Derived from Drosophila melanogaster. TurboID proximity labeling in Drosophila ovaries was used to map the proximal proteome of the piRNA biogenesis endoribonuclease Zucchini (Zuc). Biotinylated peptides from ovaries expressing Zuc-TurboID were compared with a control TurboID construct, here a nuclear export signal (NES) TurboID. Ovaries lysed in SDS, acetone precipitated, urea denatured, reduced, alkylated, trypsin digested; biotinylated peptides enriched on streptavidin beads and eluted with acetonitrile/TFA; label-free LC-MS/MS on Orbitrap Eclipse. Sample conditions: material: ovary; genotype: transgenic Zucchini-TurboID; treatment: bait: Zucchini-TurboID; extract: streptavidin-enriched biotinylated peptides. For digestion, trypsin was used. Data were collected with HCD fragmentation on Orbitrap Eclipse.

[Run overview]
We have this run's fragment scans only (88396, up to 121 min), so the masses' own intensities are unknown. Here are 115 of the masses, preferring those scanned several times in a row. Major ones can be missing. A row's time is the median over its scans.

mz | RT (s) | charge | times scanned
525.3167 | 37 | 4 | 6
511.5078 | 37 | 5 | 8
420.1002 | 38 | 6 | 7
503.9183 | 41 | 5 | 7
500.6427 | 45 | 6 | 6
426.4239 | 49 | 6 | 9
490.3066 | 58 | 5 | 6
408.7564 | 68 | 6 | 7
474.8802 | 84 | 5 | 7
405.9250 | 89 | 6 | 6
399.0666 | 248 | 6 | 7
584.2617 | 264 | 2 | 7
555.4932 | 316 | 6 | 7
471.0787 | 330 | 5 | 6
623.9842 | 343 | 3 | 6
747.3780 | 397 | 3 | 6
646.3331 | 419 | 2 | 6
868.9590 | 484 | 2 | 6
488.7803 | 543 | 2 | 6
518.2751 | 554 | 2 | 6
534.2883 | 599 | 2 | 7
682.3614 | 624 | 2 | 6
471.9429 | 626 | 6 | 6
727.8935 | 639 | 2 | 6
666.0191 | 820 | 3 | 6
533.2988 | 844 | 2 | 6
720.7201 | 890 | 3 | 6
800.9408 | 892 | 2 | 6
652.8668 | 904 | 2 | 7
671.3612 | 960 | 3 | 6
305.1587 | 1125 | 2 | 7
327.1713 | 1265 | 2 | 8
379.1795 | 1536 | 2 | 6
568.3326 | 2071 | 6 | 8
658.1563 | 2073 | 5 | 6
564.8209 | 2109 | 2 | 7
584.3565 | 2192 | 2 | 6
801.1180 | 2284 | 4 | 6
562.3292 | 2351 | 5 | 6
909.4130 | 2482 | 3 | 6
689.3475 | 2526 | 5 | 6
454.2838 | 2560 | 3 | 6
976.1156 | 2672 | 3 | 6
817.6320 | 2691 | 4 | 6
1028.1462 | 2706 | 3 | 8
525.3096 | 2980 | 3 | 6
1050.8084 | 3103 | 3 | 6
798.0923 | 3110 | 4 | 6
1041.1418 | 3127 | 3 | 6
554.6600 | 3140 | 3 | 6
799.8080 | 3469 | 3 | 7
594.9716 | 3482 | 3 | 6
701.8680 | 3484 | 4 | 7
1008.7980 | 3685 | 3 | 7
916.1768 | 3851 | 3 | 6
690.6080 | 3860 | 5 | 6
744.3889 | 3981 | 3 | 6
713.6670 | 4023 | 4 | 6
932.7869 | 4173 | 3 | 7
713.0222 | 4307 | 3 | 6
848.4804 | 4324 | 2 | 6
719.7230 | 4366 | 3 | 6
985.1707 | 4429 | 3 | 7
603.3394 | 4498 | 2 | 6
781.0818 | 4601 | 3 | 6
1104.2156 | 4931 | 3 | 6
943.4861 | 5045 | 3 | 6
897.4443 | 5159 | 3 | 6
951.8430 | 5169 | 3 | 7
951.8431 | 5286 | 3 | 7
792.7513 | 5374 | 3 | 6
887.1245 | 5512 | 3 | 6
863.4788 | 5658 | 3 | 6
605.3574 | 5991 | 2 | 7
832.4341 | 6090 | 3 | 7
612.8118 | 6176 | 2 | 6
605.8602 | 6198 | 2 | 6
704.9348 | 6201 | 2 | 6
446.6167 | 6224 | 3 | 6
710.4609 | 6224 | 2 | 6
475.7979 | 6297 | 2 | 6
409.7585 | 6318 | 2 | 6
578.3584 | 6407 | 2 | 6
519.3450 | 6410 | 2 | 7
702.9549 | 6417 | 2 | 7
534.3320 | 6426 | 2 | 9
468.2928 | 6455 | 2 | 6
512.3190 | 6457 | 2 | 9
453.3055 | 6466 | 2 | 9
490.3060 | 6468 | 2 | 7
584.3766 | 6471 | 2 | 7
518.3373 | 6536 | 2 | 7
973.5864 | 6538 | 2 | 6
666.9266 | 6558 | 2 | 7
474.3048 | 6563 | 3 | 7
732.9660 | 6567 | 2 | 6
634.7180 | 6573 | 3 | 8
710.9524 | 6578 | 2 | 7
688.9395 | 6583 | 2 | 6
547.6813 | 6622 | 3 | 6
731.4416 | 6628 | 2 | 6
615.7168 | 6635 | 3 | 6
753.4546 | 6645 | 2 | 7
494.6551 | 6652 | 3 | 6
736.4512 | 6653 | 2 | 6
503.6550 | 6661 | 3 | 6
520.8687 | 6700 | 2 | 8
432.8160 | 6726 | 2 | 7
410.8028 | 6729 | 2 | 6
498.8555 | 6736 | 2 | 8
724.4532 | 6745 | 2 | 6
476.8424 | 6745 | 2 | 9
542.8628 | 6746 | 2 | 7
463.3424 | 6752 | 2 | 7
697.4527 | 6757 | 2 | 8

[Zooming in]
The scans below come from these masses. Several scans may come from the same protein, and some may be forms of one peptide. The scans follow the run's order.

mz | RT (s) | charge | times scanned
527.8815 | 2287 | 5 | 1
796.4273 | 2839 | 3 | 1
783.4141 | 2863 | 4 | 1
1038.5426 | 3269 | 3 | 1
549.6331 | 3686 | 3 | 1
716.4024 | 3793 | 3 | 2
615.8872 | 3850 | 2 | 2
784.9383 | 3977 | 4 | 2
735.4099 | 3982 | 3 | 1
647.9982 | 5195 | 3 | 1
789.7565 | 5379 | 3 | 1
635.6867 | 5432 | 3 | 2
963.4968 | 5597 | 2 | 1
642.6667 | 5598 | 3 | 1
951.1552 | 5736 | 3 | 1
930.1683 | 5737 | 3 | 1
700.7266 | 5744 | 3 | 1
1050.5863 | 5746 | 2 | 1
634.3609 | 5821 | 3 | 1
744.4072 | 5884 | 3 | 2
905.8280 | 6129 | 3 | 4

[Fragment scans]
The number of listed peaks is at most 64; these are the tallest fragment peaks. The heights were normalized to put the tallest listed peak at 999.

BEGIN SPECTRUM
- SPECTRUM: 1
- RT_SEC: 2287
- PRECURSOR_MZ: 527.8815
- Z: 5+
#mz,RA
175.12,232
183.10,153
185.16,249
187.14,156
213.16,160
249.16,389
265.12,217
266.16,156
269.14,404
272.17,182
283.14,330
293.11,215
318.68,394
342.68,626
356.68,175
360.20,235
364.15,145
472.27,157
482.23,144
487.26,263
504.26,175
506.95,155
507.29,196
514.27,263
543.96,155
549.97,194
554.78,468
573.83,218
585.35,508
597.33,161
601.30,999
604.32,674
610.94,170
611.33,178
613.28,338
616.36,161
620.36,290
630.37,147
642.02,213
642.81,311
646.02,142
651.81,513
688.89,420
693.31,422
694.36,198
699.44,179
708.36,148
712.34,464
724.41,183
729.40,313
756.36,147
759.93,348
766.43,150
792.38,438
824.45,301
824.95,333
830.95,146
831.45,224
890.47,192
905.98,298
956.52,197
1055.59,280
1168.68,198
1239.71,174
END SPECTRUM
Peak annotations: 175.12 y1 | 185.16 int(VI-CO) | 213.16 int(VI) | 265.12 int(YE-CO) | 266.16 b2 | 272.17 y2 | 293.11 int(YE) | 356.68 b6(2+) | 364.15 int(YEA) | 482.23 b4 | 487.26 y4 | 506.95 y14(3+) | 507.29 y14(3+) iso1 | 549.97 y15(3+) | 601.30 y5 | 604.32 y16(3+) | 613.28 b5 | 620.36 y11(2+) | 642.02 y17(3+) | 688.89 y12(2+) | 712.34 b6 | 724.41 y13(2+) | 729.40 y6 | 759.93 y14(2+) | 824.45 y15(2+) | 824.95 y15(2+) iso1 | 905.98 y16(2+) | 956.52 y8 | 1055.59 y9 | 1168.68 y10 | 1239.71 y11
Likeliest peptide: HKSEMVIYEAAHAIVNLKNTNPR - 99%
Source protein: Coatomer subunit gamma (gammaCOP, Q8I0G5)

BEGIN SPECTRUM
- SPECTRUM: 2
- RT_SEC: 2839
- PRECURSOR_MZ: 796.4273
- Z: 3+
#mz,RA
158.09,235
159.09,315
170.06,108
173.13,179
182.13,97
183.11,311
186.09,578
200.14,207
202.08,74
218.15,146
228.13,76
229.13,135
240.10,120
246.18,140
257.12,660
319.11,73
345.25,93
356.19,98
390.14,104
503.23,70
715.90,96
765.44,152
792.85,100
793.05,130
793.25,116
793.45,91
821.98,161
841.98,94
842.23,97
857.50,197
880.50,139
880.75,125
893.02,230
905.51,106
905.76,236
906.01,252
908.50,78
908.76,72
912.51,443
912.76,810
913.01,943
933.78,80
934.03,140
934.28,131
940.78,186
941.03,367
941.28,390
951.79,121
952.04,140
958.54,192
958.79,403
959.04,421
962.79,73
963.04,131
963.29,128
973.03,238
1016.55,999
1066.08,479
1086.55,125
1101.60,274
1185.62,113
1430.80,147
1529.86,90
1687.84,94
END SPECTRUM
Peak annotations: 158.09 a2 | 173.13 y3(2+) | 186.09 b2 | 229.13 a3 | 240.10 b3-NH3 | 246.18 y2 | 257.12 b3 | 319.11 int(SC(+57.02)A) | 345.25 y3 | 356.19 b4 | 390.14 int(SC(+57.02)AA) | 715.90 y14(2+) | 765.44 y15(2+) | 821.98 y16(2+) | 857.50 y17(2+) | 893.02 y18(2+) | 973.03 y19(2+) | 1016.55 y20(2+) | 1066.08 y21(2+) | 1101.60 y22(2+) | 1430.80 y14 | 1529.86 y15
Likeliest peptide: NAAVSC(+57.02)AALVSSLRLANTAGDVVK - 90%
Source protein: Coatomer subunit gamma (gammaCOP, Q8I0G5)

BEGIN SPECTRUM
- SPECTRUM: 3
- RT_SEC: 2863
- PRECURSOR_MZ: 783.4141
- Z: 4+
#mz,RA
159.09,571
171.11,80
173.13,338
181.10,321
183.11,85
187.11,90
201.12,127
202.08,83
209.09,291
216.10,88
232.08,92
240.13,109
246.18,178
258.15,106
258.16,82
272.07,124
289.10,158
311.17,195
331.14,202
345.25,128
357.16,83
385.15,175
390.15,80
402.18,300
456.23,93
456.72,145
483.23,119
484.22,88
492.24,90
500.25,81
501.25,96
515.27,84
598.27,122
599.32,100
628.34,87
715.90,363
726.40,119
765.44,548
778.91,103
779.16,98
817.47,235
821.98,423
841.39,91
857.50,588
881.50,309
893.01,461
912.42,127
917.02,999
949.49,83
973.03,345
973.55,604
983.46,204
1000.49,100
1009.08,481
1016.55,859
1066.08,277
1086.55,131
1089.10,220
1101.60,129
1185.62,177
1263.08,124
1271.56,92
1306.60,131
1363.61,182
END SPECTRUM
Against scan 2, the neutral mass is about 743.37 Da heavier. The peaks in common include scan 2's y15(2+), y16(2+), y17(2+), y18(2+), y19(2+), y20(2+), y21(2+) and y22(2+). Moved by the same mass: that scan's b3 to 1000.49 (b9 here).
Peak annotations: 171.11 int(AV) | 173.13 y3(2+) | 183.11 int(SL-H2O) | 187.11 int(VS) | 201.12 int(SL) | 216.10 int(NT) | 232.08 int(C(+57.02)A) | 240.13 int(AVS-H2O) | 246.18 y2 | 258.15 int(AVS) | 272.07 b2-NH3 | 289.10 b2 | 345.25 y3 | 385.15 b3-NH3 | 390.15 int(SC(+57.02)AA) | 402.18 b3 | 456.23 b8-H2O(2+) | 456.72 b8-NH3(2+) | 483.23 b4-H2O | 484.22 b4-NH3 | 492.24 b9-NH3(2+) | 501.25 b4 | 598.27 b5-H2O | 715.90 y14(2+) | 765.44 y15(2+) | 778.91 precursor-H2O(4+) | 779.16 precursor-NH3(4+) | 821.98 y16(2+) | 841.39 b7-NH3 | 857.50 y17(2+) | 893.01 y18(2+) | 912.42 b8-NH3 | 973.03 y19(2+) | 983.46 b9-NH3 | 1000.49 b9 | 1016.55 y20(2+) | 1066.08 y21(2+) | 1101.60 y22(2+) | 1185.62 y24-NH3(2+)
Likeliest peptide: QC(+57.02)IVDKNAAVSC(+57.02)AALVSSLRLANTAGDVVK - 90%
Source protein: Coatomer subunit gamma (gammaCOP, Q8I0G5)

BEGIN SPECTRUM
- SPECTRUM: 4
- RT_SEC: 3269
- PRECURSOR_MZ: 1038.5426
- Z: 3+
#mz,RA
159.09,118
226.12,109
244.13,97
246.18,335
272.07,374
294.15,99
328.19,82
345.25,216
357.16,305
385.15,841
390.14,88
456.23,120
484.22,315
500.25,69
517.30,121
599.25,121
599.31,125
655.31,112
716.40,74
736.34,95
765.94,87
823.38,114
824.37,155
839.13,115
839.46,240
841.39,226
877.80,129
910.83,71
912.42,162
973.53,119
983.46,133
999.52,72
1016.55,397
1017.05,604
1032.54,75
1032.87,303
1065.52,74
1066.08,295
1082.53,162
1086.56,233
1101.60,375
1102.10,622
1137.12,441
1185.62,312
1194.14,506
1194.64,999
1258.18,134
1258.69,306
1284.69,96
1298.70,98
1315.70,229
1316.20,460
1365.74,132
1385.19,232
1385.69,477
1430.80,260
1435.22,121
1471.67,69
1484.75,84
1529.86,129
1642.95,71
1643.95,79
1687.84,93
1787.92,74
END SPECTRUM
Compared with scan 3, this peptide measures about 17.02 Da lighter. Shared peaks include scan 3's y2, y3, y20(2+), y21(2+) and y22(2+). Shifted by that mass: scan 3's b2 to 272.07, b3 to 385.15, b4 to 484.22, b9 to 983.46.
Peak annotations: 244.13 int(DK) | 246.18 y2 | 272.07 b2 | 328.19 int(IVD) | 345.25 y3 | 357.16 a3 | 385.15 b3 | 390.14 int(SC(+57.02)AA) | 456.23 a4 | 484.22 b4 | 517.30 y5 | 599.25 b5 | 736.34 b14(2+) | 823.38 b7-H2O | 824.37 b7-NH3 | 841.39 b7 | 912.42 b8 | 983.46 b9 | 1016.55 y20(2+) | 1017.05 y20(2+) iso1 | 1032.54 precursor-H2O(3+) | 1032.87 precursor-NH3(3+) | 1066.08 y21(2+) | 1082.53 b10 | 1101.60 y22(2+) | 1102.10 y22(2+) iso1 | 1137.12 y23(2+) | 1185.62 y24-NH3(2+) | 1194.14 y24(2+) | 1194.64 y24(2+) iso1 | 1258.18 y25(2+) | 1258.69 y25(2+) iso1 | 1315.70 y26(2+) | 1316.20 y26(2+) iso1 | 1385.19 b27(2+) | 1385.69 b27(2+) iso1 | 1430.80 y14 | 1471.67 b14 | 1529.86 y15 | 1642.95 y16 | 1643.95 y16 iso1
Likeliest peptide: (-17.03)-QC(+57.02)IVDKNAAVSC(+57.02)AALVSSLRLANTAGDVVK - 99%
Source protein: Coatomer subunit gamma (gammaCOP, Q8I0G5)

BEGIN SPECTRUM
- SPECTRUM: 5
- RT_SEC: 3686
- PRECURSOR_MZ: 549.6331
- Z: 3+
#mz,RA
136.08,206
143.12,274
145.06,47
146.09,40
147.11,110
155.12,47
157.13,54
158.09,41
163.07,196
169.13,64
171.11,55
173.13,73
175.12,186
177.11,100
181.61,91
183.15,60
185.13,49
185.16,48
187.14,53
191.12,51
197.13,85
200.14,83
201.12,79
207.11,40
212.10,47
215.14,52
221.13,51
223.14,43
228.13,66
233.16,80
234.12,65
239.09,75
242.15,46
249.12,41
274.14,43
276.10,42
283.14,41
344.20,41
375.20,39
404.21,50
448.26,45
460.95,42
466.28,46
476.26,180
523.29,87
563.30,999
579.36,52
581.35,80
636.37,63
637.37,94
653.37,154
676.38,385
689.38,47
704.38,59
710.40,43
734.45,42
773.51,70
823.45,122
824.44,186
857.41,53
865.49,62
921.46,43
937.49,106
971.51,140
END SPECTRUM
Peak annotations: 158.09 y1-NH3 | 173.13 int(TV-CO) | 175.12 y1 | 201.12 int(TV) | 276.10 int(SGM) | 375.20 int(NFL) | 404.21 b7-NH3(2+) | 448.26 b4-H2O | 466.28 b4 | 476.26 y4 | 563.30 y5 | 579.36 b5 | 676.38 y6 | 710.40 b6 | 823.45 y7 | 824.44 b7 | 937.49 y8 | 971.51 b8
Likeliest peptide: KHTVLMNFLSGMLR - 99%
Source protein: Coatomer subunit gamma (gammaCOP, Q8I0G5)

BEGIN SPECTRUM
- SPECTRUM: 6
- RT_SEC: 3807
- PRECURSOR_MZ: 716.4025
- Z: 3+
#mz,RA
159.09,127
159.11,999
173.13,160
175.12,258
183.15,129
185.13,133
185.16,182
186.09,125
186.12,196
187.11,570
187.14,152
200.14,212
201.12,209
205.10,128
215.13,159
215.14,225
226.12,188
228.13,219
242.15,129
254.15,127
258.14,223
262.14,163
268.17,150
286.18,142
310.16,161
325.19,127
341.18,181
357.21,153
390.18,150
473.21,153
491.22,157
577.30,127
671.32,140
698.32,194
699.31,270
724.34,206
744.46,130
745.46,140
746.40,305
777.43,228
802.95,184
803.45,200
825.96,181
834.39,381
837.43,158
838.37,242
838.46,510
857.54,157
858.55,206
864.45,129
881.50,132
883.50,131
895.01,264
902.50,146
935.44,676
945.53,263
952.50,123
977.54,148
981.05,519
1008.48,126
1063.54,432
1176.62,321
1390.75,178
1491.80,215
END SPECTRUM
Peak annotations: 159.11 a2 | 175.12 y1 | 185.13 int(LA) | 187.11 b2 | 187.14 int(TL-CO) | 215.14 int(TL) | 258.14 b3 | 268.17 int(ATL-H2O) | 286.18 int(ATL) | 341.18 b4-H2O | 357.21 int(ATLA) | 577.30 y5 | 746.40 y14(2+) | 802.95 y15(2+) | 803.45 y15(2+) iso1 | 834.39 y8 | 838.46 y16(2+) | 895.01 y17(2+) | 935.44 y9 | 945.53 y18(2+) | 981.05 y19(2+) | 1063.54 y10 | 1176.62 y11 | 1390.75 y13 | 1491.80 y14
Likeliest peptide: SVATLAITTLLKTGAESSVER - 99%
Source protein: Coatomer subunit gamma (gammaCOP, Q8I0G5)

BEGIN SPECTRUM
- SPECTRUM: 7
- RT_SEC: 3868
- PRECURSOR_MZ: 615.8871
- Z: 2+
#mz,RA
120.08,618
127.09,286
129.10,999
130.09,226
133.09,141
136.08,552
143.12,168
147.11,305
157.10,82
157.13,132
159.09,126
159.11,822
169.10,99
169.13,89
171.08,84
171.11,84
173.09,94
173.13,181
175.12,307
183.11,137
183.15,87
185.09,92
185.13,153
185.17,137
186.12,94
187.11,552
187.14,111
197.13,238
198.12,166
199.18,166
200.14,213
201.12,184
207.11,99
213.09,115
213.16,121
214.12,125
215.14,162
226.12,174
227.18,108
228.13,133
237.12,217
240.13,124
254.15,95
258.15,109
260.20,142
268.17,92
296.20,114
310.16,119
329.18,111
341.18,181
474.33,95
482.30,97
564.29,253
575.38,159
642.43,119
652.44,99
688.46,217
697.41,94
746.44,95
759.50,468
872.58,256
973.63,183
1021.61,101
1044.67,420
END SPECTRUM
Relative to scan 6, this peptide measures about 916.43 Da lighter. Shared peaks include that scan's b2 and b3. Moved by the same mass: scan 6's y10 to 147.11 (y1 here), y11 to 260.20 (y2 here), y13 to 474.33 (y4 here), y14 to 575.38 (y5 here).
Peak annotations: 129.10 y1-H2O | 130.09 y1-NH3 | 147.11 y1 | 159.11 a2 | 169.10 b2-H2O | 187.11 b2 | 240.13 b3-H2O | 258.15 b3 | 260.20 y2 | 341.18 b4-H2O | 474.33 y4 | 575.38 y5 | 688.46 y6 | 759.50 y7 | 872.58 y8 | 973.63 y9 | 1044.67 y10
Likeliest peptide: SVATLAITTLLK - 99%
Source protein: Coatomer subunit gamma (gammaCOP, Q8I0G5)

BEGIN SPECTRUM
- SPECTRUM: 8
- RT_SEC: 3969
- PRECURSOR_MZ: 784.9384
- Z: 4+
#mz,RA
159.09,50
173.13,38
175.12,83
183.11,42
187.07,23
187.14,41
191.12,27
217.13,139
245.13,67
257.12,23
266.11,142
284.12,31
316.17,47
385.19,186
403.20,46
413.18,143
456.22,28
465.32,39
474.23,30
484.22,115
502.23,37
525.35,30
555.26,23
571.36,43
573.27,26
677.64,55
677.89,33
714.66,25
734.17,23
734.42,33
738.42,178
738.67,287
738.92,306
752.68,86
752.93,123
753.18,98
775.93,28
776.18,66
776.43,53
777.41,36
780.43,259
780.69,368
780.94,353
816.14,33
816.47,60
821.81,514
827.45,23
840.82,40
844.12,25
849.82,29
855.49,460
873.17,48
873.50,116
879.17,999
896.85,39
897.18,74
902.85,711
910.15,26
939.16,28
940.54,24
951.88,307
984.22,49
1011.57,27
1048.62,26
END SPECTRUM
Peak annotations: 175.12 y1 | 187.07 b2 | 217.13 int(PF-CO) | 245.13 int(PF) | 266.11 b3-H2O | 284.12 b3 | 316.17 int(PFA) | 413.18 b4-H2O | 474.23 a5 | 484.22 b5-H2O | 502.23 b5 | 555.26 b6-H2O | 571.36 y5 | 573.27 b6 | 738.42 y25(4+) | 738.67 y25(4+) iso1 | 738.92 y25(4+) iso2 | 752.68 y26(4+) | 752.93 y26(4+) iso1 | 753.18 y26(4+) iso2 | 780.43 precursor-H2O(4+) | 780.69 precursor-NH3(4+) | 780.94 precursor-NH3(4+) iso1 | 821.81 y20(3+) | 855.49 y21(3+) | 879.17 y22(3+) | 902.85 y23(3+) | 951.88 y24(3+) | 984.22 y25(3+)
Likeliest peptide: EGPFAATPSKYIRFIYNRVILESPIVR - 90%
Source protein: Coatomer subunit gamma (gammaCOP, Q8I0G5)

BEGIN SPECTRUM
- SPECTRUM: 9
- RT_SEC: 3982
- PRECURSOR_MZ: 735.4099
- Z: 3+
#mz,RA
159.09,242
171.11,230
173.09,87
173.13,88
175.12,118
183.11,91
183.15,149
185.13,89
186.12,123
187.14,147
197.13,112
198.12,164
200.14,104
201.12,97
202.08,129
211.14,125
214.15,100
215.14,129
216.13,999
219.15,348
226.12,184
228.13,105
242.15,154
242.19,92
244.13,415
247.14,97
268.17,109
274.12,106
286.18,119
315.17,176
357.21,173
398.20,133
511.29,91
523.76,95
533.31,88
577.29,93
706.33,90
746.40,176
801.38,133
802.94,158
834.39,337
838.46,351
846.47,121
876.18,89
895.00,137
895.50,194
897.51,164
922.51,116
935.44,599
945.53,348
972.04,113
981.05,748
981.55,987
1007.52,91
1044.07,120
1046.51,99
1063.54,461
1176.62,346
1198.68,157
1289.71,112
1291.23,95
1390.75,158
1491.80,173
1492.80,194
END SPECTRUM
Relative to scan 6, the neutral mass is about 57.02 Da heavier. Recurring here: scan 6's y13, y14, y14(2+), y15(2+), y16(2+), y17(2+), y18(2+) and y19(2+). Shifted by that mass: scan 6's b2 to 244.13, b3 to 315.17.
Peak annotations: 171.11 int(VA) | 173.09 int(AT) | 175.12 y1 | 185.13 int(LA) | 187.14 int(TL-CO) | 197.13 int(TL-H2O) | 215.14 int(TL) | 216.13 a2 | 226.12 b2-H2O | 242.19 int(LK) | 244.13 b2 | 268.17 int(ATL-H2O) | 286.18 int(ATL) | 315.17 b3 | 357.21 int(ATLA) | 398.20 b4-H2O | 511.29 b5-H2O | 523.76 y10-NH3(2+) | 577.29 y5 | 706.33 y6 | 746.40 y14(2+) | 802.94 y15(2+) | 834.39 y8 | 838.46 y16(2+) | 895.00 y17(2+) | 895.50 y17(2+) iso1 | 935.44 y9 | 945.53 y18(2+) | 972.04 y19-H2O(2+) | 981.05 y19(2+) | 981.55 y19(2+) iso1 | 1046.51 y10-NH3 | 1063.54 y10 | 1176.62 y11 | 1289.71 y12 | 1390.75 y13 | 1491.80 y14 | 1492.80 y14 iso1
Likeliest peptide: (+57.02)-SVATLAITTLLKTGAESSVER - 60% / another sequence or form - 40%
Source protein: Coatomer subunit gamma (gammaCOP, Q8I0G5), if the peptide is right

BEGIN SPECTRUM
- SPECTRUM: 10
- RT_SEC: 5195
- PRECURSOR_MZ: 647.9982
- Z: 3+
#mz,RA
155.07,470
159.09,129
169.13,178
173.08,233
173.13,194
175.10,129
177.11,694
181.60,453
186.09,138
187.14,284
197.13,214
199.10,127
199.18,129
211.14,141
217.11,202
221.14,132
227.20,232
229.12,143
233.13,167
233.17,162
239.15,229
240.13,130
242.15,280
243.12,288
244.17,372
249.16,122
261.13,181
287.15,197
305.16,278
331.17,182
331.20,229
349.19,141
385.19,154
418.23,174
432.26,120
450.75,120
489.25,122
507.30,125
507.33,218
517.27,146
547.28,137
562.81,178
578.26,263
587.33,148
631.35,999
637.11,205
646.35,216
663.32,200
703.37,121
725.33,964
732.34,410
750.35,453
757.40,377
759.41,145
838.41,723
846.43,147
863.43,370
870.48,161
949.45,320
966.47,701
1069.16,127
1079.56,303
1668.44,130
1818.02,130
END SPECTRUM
Peak annotations: 197.13 b2-CH4SO | 233.13 a2 | 244.17 y2 | 261.13 b2 | 331.20 y3 | 418.23 y4 | 578.26 y5 | 663.32 b6 | 725.33 y6 | 732.34 b7-H2O | 750.35 b7 | 838.41 y7 | 863.43 b8 | 949.45 y8-NH3 | 966.47 y8 | 1079.56 y9
Likeliest peptide: M(+15.99)LSPAFSILQLFC(+57.02)SSPK - 99%
Source protein: Coatomer subunit gamma (gammaCOP, Q8I0G5)

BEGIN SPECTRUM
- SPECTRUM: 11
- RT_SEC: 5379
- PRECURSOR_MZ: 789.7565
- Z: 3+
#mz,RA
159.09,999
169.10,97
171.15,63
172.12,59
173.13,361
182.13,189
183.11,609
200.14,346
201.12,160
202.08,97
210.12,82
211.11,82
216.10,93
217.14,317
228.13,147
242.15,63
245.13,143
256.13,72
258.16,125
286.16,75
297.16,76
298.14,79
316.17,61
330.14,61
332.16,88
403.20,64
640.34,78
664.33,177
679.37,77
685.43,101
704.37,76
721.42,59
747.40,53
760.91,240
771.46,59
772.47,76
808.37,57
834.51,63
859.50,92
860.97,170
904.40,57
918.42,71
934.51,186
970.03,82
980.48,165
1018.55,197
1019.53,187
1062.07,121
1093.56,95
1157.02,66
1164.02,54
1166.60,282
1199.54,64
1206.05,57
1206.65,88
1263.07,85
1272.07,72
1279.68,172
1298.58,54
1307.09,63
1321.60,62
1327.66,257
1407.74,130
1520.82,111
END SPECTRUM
Peak annotations: 217.14 a2 | 245.13 b2 | 256.13 int(SPA) | 316.17 int(PAF) | 332.16 b3 | 403.20 int(SPAF) | 640.34 y11(2+) | 679.37 y18(3+) | 685.43 y6 | 704.37 y12(2+) | 760.91 y13(2+) | 772.47 y7 | 859.50 y8 | 860.97 y15(2+) | 934.51 y16(2+) | 970.03 y17(2+) | 1018.55 y18(2+) | 1019.53 y9 | 1062.07 y19(2+) | 1166.60 y10 | 1279.68 y11 | 1407.74 y12 | 1520.82 y13
Likeliest peptide: MLSPAFSILQLFC(+57.02)SSPKATLR - 99%
Source protein: Coatomer subunit gamma (gammaCOP, Q8I0G5)
Probably co-isolated: RYGEVLFDILIAGGLLVPGGSISQDGEKPR [z=4] - 980.48 b8 | 1093.56 b9 | 1206.65 b10 | 1327.66 y13

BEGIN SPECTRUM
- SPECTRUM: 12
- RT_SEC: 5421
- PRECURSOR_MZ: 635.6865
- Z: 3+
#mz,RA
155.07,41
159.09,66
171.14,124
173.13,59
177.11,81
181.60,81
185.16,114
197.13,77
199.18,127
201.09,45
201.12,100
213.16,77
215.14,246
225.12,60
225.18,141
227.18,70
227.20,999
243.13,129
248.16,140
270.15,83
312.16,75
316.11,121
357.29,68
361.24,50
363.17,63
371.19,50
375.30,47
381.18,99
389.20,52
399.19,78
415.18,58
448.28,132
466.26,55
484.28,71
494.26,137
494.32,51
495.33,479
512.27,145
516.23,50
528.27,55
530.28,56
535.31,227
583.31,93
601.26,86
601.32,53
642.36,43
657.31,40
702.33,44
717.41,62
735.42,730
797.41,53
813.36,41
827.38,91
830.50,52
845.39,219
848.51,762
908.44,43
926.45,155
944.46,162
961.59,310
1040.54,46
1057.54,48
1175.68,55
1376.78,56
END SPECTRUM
Peak annotations: 173.13 int(LS-CO) | 185.16 int(VI-CO) | 199.18 int(II-CO) | 201.09 int(AE) | 201.12 int(LS) | 213.16 int(VI) | 215.14 a2 | 225.12 b2-H2O | 227.18 int(II) | 243.13 b2 | 248.16 y2 | 312.16 b3-H2O | 316.11 int(AED) | 361.24 y3 | 389.20 int(TSSL) | 399.19 b4-H2O | 415.18 int(AEDV) | 448.28 y4 | 512.27 b5-H2O | 530.28 b5 | 535.31 y5 | 583.31 b6-H2O | 601.32 b6 | 717.41 y7-H2O | 735.42 y7 | 827.38 b8-H2O | 830.50 y8-H2O | 845.39 b8 | 848.51 y8 | 926.45 b9-H2O | 944.46 b9 | 961.59 y9 | 1057.54 b10 | 1175.68 y11
Likeliest peptide: ELSSIAEDVIIVTSSLTK - 99%
Source protein: Coatomer subunit gamma (gammaCOP, Q8I0G5)

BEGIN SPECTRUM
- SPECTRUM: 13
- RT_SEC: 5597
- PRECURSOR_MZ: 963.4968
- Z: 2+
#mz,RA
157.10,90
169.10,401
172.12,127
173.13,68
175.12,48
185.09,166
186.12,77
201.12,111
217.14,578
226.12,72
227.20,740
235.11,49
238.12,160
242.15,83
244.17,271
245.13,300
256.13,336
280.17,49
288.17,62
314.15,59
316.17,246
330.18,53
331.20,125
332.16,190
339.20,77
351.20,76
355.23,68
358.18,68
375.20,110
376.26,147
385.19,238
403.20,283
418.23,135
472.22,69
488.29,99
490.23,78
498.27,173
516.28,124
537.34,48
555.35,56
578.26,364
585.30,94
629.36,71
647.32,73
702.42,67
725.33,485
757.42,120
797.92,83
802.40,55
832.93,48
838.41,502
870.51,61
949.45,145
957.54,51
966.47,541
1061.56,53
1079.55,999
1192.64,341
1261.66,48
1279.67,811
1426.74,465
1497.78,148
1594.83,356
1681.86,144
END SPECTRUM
Against scan 10, this peptide measures about 15.99 Da lighter. Shared peaks include scan 10's y2, y3, y4, y5, y6, y7, y8 and y9. Shifted by that mass: that scan's b2 to 245.13, b6 to 647.32.
Peak annotations: 157.10 int(SP-CO) | 169.10 int(PA) | 173.13 int(LS-CO) | 185.09 int(SP) | 201.12 int(LS) | 217.14 a2 | 235.11 int(FS) | 238.12 int(SPA-H2O) | 242.15 int(LQ) | 244.17 y2 | 245.13 b2 | 256.13 int(SPA) | 314.15 b3-H2O | 316.17 int(PAF) | 331.20 y3 | 332.16 b3 | 355.23 int(ILQ) | 403.20 int(SPAF) | 418.23 y4 | 516.28 int(PAFSI) | 578.26 y5 | 629.36 int(PAFSIL) | 647.32 b6 | 725.33 y6 | 797.92 y14(2+) | 838.41 y7 | 949.45 y8-NH3 | 966.47 y8 | 1079.55 y9 | 1192.64 y10 | 1261.66 y11-H2O | 1279.67 y11 | 1426.74 y12 | 1497.78 y13 | 1594.83 y14 | 1681.86 y15
Likeliest peptide: MLSPAFSILQLFC(+57.02)SSPK - 99%
Source protein: Coatomer subunit gamma (gammaCOP, Q8I0G5)

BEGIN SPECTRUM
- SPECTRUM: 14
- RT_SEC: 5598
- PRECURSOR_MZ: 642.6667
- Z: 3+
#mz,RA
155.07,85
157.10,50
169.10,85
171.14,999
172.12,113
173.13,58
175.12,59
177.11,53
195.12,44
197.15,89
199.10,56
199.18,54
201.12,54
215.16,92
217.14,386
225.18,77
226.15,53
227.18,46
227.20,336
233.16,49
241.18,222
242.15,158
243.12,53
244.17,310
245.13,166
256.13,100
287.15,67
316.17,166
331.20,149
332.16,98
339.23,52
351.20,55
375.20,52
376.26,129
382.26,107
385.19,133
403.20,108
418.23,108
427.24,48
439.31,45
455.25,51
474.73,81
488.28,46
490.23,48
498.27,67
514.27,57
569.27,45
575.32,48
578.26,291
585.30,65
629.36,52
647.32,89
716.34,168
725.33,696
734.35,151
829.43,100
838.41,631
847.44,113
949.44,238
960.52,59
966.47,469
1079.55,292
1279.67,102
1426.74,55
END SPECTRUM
Same neutral mass as scan 13, in a different charge state and at about the same time. The peaks in common include scan 13's y4, y5, y6, y7, y8, y9, y11 and y12.
Peak annotations: 157.10 y3-H2O(2+) | 169.10 int(PA) | 173.13 int(LS-CO) | 199.18 int(IL-CO) | 201.12 int(LS) | 217.14 a2 | 226.15 y2-H2O | 227.18 int(IL) | 242.15 int(LQ) | 244.17 y2 | 245.13 b2 | 256.13 int(SPA) | 316.17 int(PAF) | 331.20 y3 | 332.16 b3 | 403.20 int(SPAF) | 418.23 y4 | 474.73 y8-H2O(2+) | 578.26 y5 | 647.32 b6 | 716.34 b7-H2O | 725.33 y6 | 734.35 b7 | 829.43 b8-H2O | 838.41 y7 | 847.44 b8 | 949.44 y8-NH3 | 960.52 b9 | 966.47 y8 | 1079.55 y9 | 1279.67 y11 | 1426.74 y12
Likeliest peptide: MLSPAFSILQLFC(+57.02)SSPK - 99%
Source protein: Coatomer subunit gamma (gammaCOP, Q8I0G5)

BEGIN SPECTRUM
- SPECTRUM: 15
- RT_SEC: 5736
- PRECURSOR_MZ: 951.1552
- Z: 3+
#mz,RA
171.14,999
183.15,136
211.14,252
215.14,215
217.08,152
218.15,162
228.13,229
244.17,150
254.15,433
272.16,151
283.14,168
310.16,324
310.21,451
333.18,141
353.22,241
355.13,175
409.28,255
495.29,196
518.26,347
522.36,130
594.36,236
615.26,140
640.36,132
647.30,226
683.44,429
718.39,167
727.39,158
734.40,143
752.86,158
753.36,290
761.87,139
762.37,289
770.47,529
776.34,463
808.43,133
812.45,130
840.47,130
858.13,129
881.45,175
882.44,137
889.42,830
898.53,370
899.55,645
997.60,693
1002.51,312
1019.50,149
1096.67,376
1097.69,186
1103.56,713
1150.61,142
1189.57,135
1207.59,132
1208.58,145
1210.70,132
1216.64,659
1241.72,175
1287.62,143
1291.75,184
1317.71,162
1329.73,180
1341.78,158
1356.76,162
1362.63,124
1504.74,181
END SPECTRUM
Peak annotations: 218.15 y2 | 228.13 int(GGL) | 333.18 y3 | 355.13 b4-H2O | 518.26 y5 | 615.26 b6 | 647.30 y6 | 752.86 b14-H2O(2+) | 753.36 b14-NH3(2+) | 761.87 b14(2+) | 776.34 y7 | 889.42 y8 | 1002.51 y9 | 1103.56 y10 | 1189.57 b11-H2O | 1207.59 b11 | 1208.58 b11 iso1 | 1216.64 y11 | 1329.73 y12
Likeliest peptide: EEGGLEYKTSIVDTIITIIEENADAK - 90%
Source protein: Coatomer subunit gamma (gammaCOP, Q8I0G5)

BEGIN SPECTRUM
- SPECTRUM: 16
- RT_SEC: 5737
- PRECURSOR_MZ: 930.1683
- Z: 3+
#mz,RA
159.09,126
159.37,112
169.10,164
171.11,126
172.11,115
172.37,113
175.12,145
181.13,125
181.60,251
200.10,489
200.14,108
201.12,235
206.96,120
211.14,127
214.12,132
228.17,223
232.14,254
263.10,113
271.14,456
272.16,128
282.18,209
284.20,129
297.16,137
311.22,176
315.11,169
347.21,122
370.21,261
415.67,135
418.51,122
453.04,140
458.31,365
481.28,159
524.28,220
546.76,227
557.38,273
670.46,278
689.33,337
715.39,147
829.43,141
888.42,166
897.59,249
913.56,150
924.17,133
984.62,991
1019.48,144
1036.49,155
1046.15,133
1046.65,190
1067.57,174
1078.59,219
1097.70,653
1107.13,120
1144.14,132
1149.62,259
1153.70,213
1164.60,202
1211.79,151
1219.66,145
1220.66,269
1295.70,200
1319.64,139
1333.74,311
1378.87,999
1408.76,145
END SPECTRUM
Peak annotations: 169.10 int(PA) | 171.11 int(AV) | 172.11 a2 | 175.12 y1 | 200.10 b2 | 201.12 int(VT) | 232.14 y2 | 271.14 b3 | 282.18 int(PAL) | 284.20 int(LLG) | 370.21 b4 | 458.31 y4 | 524.28 b6-H2O | 557.38 y5 | 670.46 y6 | 689.33 b7 | 888.42 b9 | 897.59 y8 | 924.17 precursor-H2O(3+) | 984.62 y9 | 1097.70 y10 | 1378.87 y13
Likeliest peptide: (+57.02)-AAAVTAM(+15.99)AQFGASC(+57.02)PALLSNILVLLGR - 75% / another sequence or form - 25%
Source protein: Coatomer subunit gamma (gammaCOP, Q8I0G5), if the peptide is right

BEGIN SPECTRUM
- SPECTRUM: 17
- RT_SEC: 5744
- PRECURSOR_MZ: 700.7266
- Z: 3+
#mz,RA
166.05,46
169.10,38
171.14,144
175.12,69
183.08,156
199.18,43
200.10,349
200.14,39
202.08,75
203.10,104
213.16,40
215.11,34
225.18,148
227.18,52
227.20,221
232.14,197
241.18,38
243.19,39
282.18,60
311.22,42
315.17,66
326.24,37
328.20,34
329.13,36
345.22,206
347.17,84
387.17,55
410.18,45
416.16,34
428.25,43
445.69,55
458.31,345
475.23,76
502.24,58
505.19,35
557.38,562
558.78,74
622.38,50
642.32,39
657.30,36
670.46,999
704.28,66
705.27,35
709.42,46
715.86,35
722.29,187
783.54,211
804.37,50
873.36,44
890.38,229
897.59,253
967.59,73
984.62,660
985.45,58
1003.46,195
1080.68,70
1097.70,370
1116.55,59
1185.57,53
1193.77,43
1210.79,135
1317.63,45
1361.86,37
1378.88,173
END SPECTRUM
Peak annotations: 169.10 int(PA) | 175.12 y1 | 183.08 b2-NH3 | 199.18 int(LL-CO) | 200.10 b2 | 202.08 int(SN) | 213.16 int(LV) | 215.11 y2-NH3 | 227.18 int(LL) | 232.14 y2 | 282.18 int(PAL) | 315.17 int(LSN) | 326.24 int(ILV) | 328.20 y3-NH3 | 329.13 int(C(+57.02)PA) | 345.22 y3 | 347.17 b3 | 387.17 b4-NH3 | 416.16 int(ASC(+57.02)P) | 428.25 int(LLSN) | 458.31 y4 | 475.23 b5 | 557.38 y5 | 670.46 y6 | 704.28 b7-H2O | 722.29 b7 | 783.54 y7 | 873.36 b9-NH3 | 890.38 b9 | 897.59 y8 | 967.59 y9-NH3 | 984.62 y9 | 985.45 b10-H2O | 1003.46 b10 | 1080.68 y10-NH3 | 1097.70 y10 | 1116.55 b11 | 1185.57 b12-H2O | 1193.77 y11-NH3 | 1210.79 y11 | 1317.63 b13 | 1361.86 y13-NH3 | 1378.88 y13
Likeliest peptide: AQFGASC(+57.02)PALLSNILVLLGR - 99%
Source protein: Coatomer subunit gamma (gammaCOP, Q8I0G5)

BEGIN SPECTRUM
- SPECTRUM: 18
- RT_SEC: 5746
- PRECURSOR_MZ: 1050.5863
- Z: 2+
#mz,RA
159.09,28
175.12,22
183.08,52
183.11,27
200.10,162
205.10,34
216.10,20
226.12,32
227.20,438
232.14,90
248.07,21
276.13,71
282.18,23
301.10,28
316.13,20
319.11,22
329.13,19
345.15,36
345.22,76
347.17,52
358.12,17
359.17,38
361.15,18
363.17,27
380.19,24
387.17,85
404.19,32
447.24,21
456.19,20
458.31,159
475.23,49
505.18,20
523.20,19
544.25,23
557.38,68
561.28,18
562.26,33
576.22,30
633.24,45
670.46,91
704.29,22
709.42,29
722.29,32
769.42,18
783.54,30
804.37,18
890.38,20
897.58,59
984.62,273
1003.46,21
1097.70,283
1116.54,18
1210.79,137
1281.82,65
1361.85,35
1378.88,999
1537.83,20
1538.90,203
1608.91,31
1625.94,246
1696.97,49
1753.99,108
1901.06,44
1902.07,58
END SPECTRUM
Same neutral mass as scan 17, in a different charge state and at about the same time. Shared peaks include that scan's y5, y6, y7, y8, y9, y10, y11 and y13.
Peak annotations: 175.12 y1 | 183.08 b2-NH3 | 200.10 b2 | 205.10 int(FG) | 216.10 int(GAS) | 232.14 y2 | 248.07 int(SC(+57.02)) | 276.13 int(QF) | 282.18 int(PAL) | 301.10 int(ASC(+57.02)-H2O) | 319.11 int(ASC(+57.02)) | 329.13 int(C(+57.02)PA) | 345.22 y3 | 347.17 b3 | 363.17 int(FGAS) | 387.17 b4-NH3 | 404.19 b4 | 447.24 a5 | 458.31 y4 | 475.23 b5 | 544.25 b6-H2O | 557.38 y5 | 562.26 b6 | 670.46 y6 | 704.29 b7-H2O | 722.29 b7 | 783.54 y7 | 890.38 b9 | 897.58 y8 | 984.62 y9 | 1003.46 b10 | 1097.70 y10 | 1116.54 b11 | 1210.79 y11 | 1281.82 y12 | 1361.85 y13-NH3 | 1378.88 y13 | 1538.90 y14 | 1608.91 y15-NH3 | 1625.94 y15 | 1696.97 y16 | 1753.99 y17 | 1901.06 y18 | 1902.07 y18 iso1
Likeliest peptide: AQFGASC(+57.02)PALLSNILVLLGR - 99%
Source protein: Coatomer subunit gamma (gammaCOP, Q8I0G5)

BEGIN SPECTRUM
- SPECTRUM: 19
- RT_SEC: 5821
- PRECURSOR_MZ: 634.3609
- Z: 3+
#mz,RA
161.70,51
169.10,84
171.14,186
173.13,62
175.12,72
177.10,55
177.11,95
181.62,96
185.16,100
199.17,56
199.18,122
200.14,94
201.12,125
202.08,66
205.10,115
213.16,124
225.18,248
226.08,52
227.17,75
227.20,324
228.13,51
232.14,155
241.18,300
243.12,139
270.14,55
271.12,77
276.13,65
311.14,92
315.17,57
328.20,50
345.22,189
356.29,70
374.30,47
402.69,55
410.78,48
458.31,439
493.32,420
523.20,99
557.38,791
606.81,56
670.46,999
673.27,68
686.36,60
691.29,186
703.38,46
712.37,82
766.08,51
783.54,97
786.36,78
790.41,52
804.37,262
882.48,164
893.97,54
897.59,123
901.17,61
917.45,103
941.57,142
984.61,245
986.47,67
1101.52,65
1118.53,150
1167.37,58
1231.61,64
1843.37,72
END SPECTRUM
Relative to scan 17, the neutral mass is about 199.10 Da lighter. Recurring here: scan 17's y2, y3, y4, y5, y6, y7, y8 and y9. Shifted by that mass: that scan's b5 to 276.13 (b3 here), b7 to 523.20 (b5 here), b9 to 691.29 (b7 here), b10 to 804.37 (b8 here), b11 to 917.45 (b9 here).
Peak annotations: 169.10 int(PA) | 173.13 int(LS-CO) | 175.12 y1 | 177.10 a2 | 185.16 int(LV-CO) | 199.18 int(LL-CO) | 200.14 int(NI-CO) | 201.12 int(LS) | 202.08 int(SN) | 205.10 b2 | 213.16 int(LV) | 227.17 int(LL) | 228.13 int(NI) | 232.14 y2 | 276.13 b3 | 315.17 int(LSN) | 328.20 y3-NH3 | 345.22 y3 | 458.31 y4 | 523.20 b5 | 557.38 y5 | 670.46 y6 | 673.27 b7-H2O | 691.29 b7 | 783.54 y7 | 786.36 b8-H2O | 804.37 b8 | 897.59 y8 | 917.45 b9 | 984.61 y9 | 986.47 b10-H2O | 1118.53 b11 | 1231.61 b12
Likeliest peptide: FGASC(+57.02)PALLSNILVLLGR - 99%
Source protein: Coatomer subunit gamma (gammaCOP, Q8I0G5)

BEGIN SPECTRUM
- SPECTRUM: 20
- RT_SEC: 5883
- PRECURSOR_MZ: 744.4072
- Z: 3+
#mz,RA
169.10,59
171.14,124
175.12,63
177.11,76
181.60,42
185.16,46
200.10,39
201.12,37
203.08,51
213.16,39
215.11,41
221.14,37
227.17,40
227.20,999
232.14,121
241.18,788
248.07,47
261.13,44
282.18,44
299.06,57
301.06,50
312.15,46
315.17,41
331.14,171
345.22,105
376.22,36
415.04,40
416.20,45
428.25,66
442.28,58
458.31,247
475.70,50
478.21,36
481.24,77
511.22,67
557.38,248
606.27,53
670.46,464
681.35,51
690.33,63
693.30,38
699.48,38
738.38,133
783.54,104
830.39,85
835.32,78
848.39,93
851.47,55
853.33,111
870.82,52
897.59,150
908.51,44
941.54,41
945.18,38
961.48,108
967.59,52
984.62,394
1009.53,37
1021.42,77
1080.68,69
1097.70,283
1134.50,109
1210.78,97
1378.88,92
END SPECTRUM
Relative to scan 18, this peptide measures about 131.04 Da heavier. The peaks in common include scan 18's y5, y6, y7, y8, y9, y10, y11 and y13. Moved by the same mass: that scan's b2 to 331.14 (b3 here), b3 to 478.21 (b4 here), b5 to 606.27 (b6 here), b6 to 693.30 (b7 here), b7 to 853.33 (b8 here).
Peak annotations: 169.10 int(PA) | 175.12 y1 | 185.16 int(LV-CO) | 200.10 int(AQ) | 201.12 int(LS) | 203.08 b2 | 213.16 int(LV) | 215.11 y2-NH3 | 227.17 int(LL) | 232.14 y2 | 248.07 int(SC(+57.02)) | 282.18 int(PAL) | 315.17 int(LSN) | 331.14 b3 | 345.22 y3 | 428.25 int(LLSN) | 458.31 y4 | 478.21 b4 | 557.38 y5 | 606.27 b6 | 670.46 y6 | 693.30 b7 | 783.54 y7 | 835.32 b8-H2O | 853.33 b8 | 897.59 y8 | 967.59 y9-NH3 | 984.62 y9 | 1021.42 b10 | 1080.68 y10-NH3 | 1097.70 y10 | 1134.50 b11 | 1210.78 y11 | 1378.88 y13
Likeliest peptide: MAQFGASC(+57.02)PALLSNILVLLGR - 99%
Source protein: Coatomer subunit gamma (gammaCOP, Q8I0G5)

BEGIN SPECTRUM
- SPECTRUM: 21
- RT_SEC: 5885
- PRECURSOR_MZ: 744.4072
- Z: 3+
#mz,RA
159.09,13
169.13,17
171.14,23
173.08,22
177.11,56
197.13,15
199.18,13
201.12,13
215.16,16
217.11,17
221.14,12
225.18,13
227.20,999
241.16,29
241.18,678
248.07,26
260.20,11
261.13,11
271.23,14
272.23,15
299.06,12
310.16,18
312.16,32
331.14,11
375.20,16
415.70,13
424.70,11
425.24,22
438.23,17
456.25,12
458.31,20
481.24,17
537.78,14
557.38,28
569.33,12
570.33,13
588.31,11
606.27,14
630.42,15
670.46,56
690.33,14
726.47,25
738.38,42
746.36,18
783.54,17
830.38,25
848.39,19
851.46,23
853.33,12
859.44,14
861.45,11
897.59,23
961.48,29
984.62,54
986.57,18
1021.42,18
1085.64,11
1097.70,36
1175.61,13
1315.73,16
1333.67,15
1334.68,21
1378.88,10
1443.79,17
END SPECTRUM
Same precursor as scan 20 and at about the same time. Recurring here: scan 20's y4, y5, y6, y7, y8, y9, y10 and y13.
Peak annotations: 331.14 b3 | 458.31 y4 | 557.38 y5 | 606.27 b6 | 670.46 y6 | 783.54 y7 | 853.33 b8 | 897.59 y8 | 984.62 y9 | 1021.42 b10 | 1097.70 y10 | 1378.88 y13
Likeliest peptide: MAQFGASC(+57.02)PALLSNILVLLGR - 90%
Source protein: Coatomer subunit gamma (gammaCOP, Q8I0G5)

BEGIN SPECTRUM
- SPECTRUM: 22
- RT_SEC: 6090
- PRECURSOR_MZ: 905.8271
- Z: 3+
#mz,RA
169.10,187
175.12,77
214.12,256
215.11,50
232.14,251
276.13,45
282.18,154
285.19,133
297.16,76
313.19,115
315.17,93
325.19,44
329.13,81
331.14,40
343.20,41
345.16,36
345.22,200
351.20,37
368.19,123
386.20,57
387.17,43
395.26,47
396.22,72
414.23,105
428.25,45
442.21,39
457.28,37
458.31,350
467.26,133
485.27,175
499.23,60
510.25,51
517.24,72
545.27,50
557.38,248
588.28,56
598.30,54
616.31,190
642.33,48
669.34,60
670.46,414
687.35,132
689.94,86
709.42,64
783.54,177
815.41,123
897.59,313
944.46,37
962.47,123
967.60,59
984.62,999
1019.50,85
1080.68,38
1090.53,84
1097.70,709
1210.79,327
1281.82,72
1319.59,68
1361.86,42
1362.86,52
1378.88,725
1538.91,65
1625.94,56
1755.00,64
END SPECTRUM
Against scan 20, this peptide measures about 484.26 Da heavier. The peaks in common include that scan's y5, y6, y7, y8, y9, y10, y11 and y13. Shifted by that mass: scan 20's b2 to 687.35 (b8 here), b3 to 815.41 (b9 here), b4 to 962.47 (b10 here), b6 to 1090.53 (b12 here).
Peak annotations: 169.10 int(PA) | 175.12 y1 | 214.12 b3 | 215.11 y2-NH3 | 232.14 y2 | 276.13 int(QF) | 282.18 int(PAL) | 285.19 a4 | 297.16 int(LSN-H2O) | 313.19 b4 | 315.17 int(LSN) | 329.13 int(C(+57.02)PA) | 331.14 int(MAQ) | 343.20 int(AAVT) | 345.22 y3 | 395.26 int(PALL) | 396.22 b5-H2O | 414.23 b5 | 428.25 int(LLSN) | 442.21 int(C(+57.02)PAL) | 457.28 a6 | 458.31 y4 | 467.26 b6-H2O | 485.27 b6 | 557.38 y5 | 598.30 b7-H2O | 616.31 b7 | 669.34 b8-H2O | 670.46 y6 | 687.35 b8 | 689.94 y13(2+) | 783.54 y7 | 815.41 b9 | 897.59 y8 | 944.46 b10-H2O | 962.47 b10 | 967.60 y9-NH3 | 984.62 y9 | 1019.50 b11 | 1080.68 y10-NH3 | 1090.53 b12 | 1097.70 y10 | 1210.79 y11 | 1281.82 y12 | 1319.59 b14-H2O | 1361.86 y13-NH3 | 1362.86 y13-NH3 iso1 | 1378.88 y13 | 1538.91 y14 | 1625.94 y15
Likeliest peptide: AAAVTAMAQFGASC(+57.02)PALLSNILVLLGR - 99%
Source protein: Coatomer subunit gamma (gammaCOP, Q8I0G5)

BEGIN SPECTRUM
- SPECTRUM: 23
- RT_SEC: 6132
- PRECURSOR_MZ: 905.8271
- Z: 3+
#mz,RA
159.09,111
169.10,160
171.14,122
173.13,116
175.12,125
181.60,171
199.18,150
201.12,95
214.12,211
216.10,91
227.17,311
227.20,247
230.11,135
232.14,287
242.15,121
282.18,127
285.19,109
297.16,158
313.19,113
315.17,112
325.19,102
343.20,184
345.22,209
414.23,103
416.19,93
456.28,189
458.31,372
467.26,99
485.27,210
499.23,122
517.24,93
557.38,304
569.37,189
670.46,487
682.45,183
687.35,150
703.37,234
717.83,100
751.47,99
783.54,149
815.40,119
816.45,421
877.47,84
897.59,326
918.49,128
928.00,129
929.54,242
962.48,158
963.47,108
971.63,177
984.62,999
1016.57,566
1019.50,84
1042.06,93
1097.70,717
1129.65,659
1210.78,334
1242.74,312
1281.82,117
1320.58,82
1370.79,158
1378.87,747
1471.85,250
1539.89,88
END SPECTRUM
Same precursor as scan 22. Recurring here: scan 22's y6, y7, y8, y9, y10, y11, y12 and y13.
Peak annotations: 169.10 int(PA) | 173.13 int(VT-CO) | 175.12 y1 | 201.12 int(VT) | 214.12 b3 | 216.10 int(GAS) | 232.14 y2 | 242.15 int(AAV) | 282.18 int(PAL) | 285.19 a4 | 297.16 int(LSN-H2O) | 313.19 b4 | 315.17 int(LSN) | 343.20 int(AAVT) | 345.22 y3 | 414.23 b5 | 458.31 y4 | 467.26 b6-H2O | 485.27 b6 | 557.38 y5 | 670.46 y6 | 687.35 b8 | 783.54 y7 | 815.40 b9 | 897.59 y8 | 962.48 b10 | 984.62 y9 | 1019.50 b11 | 1042.06 y20-NH3(2+) | 1097.70 y10 | 1210.78 y11 | 1281.82 y12 | 1320.58 b14-NH3 | 1378.87 y13
Likeliest peptide: AAAVTAMAQFGASC(+57.02)PALLSNILVLLGR - 99%
Source protein: Coatomer subunit gamma (gammaCOP, Q8I0G5)
Probably co-isolated: ILITQILSILSAQELR [z=2] - 227.17 b2 | 569.37 b5 | 682.45 b6 | 703.37 y6 | 816.45 y7 | 929.54 y8 | 1016.57 y9 | 1129.65 y10 | 1242.74 y11 | 1370.79 y12 | 1471.85 y13

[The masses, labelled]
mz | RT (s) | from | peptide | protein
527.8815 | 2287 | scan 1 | HKSEMVIYEAAHAIVNLKNTNPR | gammaCOP
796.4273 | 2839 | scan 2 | NAAVSC(+57.02)AALVSSLRLANTAGDVVK | gammaCOP
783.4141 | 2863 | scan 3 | QC(+57.02)IVDKNAAVSC(+57.02)AALVSSLRLANTAGDVVK | gammaCOP
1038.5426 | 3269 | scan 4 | (-17.03)-QC(+57.02)IVDKNAAVSC(+57.02)AALVSSLRLANTAGDVVK | gammaCOP
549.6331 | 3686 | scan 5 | KHTVLMNFLSGMLR | gammaCOP
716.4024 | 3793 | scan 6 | SVATLAITTLLKTGAESSVER | gammaCOP
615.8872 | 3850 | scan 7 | SVATLAITTLLK | gammaCOP
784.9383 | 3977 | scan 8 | EGPFAATPSKYIRFIYNRVILESPIVR | gammaCOP
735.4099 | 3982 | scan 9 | (+57.02)-SVATLAITTLLKTGAESSVER (uncertain) | gammaCOP, if the peptide is right
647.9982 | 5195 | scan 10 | M(+15.99)LSPAFSILQLFC(+57.02)SSPK | gammaCOP
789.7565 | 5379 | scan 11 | MLSPAFSILQLFC(+57.02)SSPKATLR | gammaCOP
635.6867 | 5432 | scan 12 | ELSSIAEDVIIVTSSLTK | gammaCOP
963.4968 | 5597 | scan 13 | MLSPAFSILQLFC(+57.02)SSPK | gammaCOP
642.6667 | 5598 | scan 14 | MLSPAFSILQLFC(+57.02)SSPK | gammaCOP
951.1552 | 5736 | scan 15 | EEGGLEYKTSIVDTIITIIEENADAK | gammaCOP
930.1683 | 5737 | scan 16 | (+57.02)-AAAVTAM(+15.99)AQFGASC(+57.02)PALLSNILVLLGR (uncertain) | gammaCOP, if the peptide is right
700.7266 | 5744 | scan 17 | AQFGASC(+57.02)PALLSNILVLLGR | gammaCOP
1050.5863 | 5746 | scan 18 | AQFGASC(+57.02)PALLSNILVLLGR | gammaCOP
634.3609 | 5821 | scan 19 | FGASC(+57.02)PALLSNILVLLGR | gammaCOP
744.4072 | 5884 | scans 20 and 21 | MAQFGASC(+57.02)PALLSNILVLLGR | gammaCOP
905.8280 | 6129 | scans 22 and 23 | AAAVTAMAQFGASC(+57.02)PALLSNILVLLGR | gammaCOP

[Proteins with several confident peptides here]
- Scans 1, 2, 3, 4, 5, 6, 7, 8, 10, 11, 12, 13, 14, 15, 17, 18, 19, 20, 21, 22 and 23: 15 peptides of Coatomer subunit gamma (gammaCOP, Q8I0G5). These scans cover residues 99-116, 151-180, 270-313, 348-368, 402-441 and 471-524 of its 883 residues. Scans 9 and 16 may belong here too.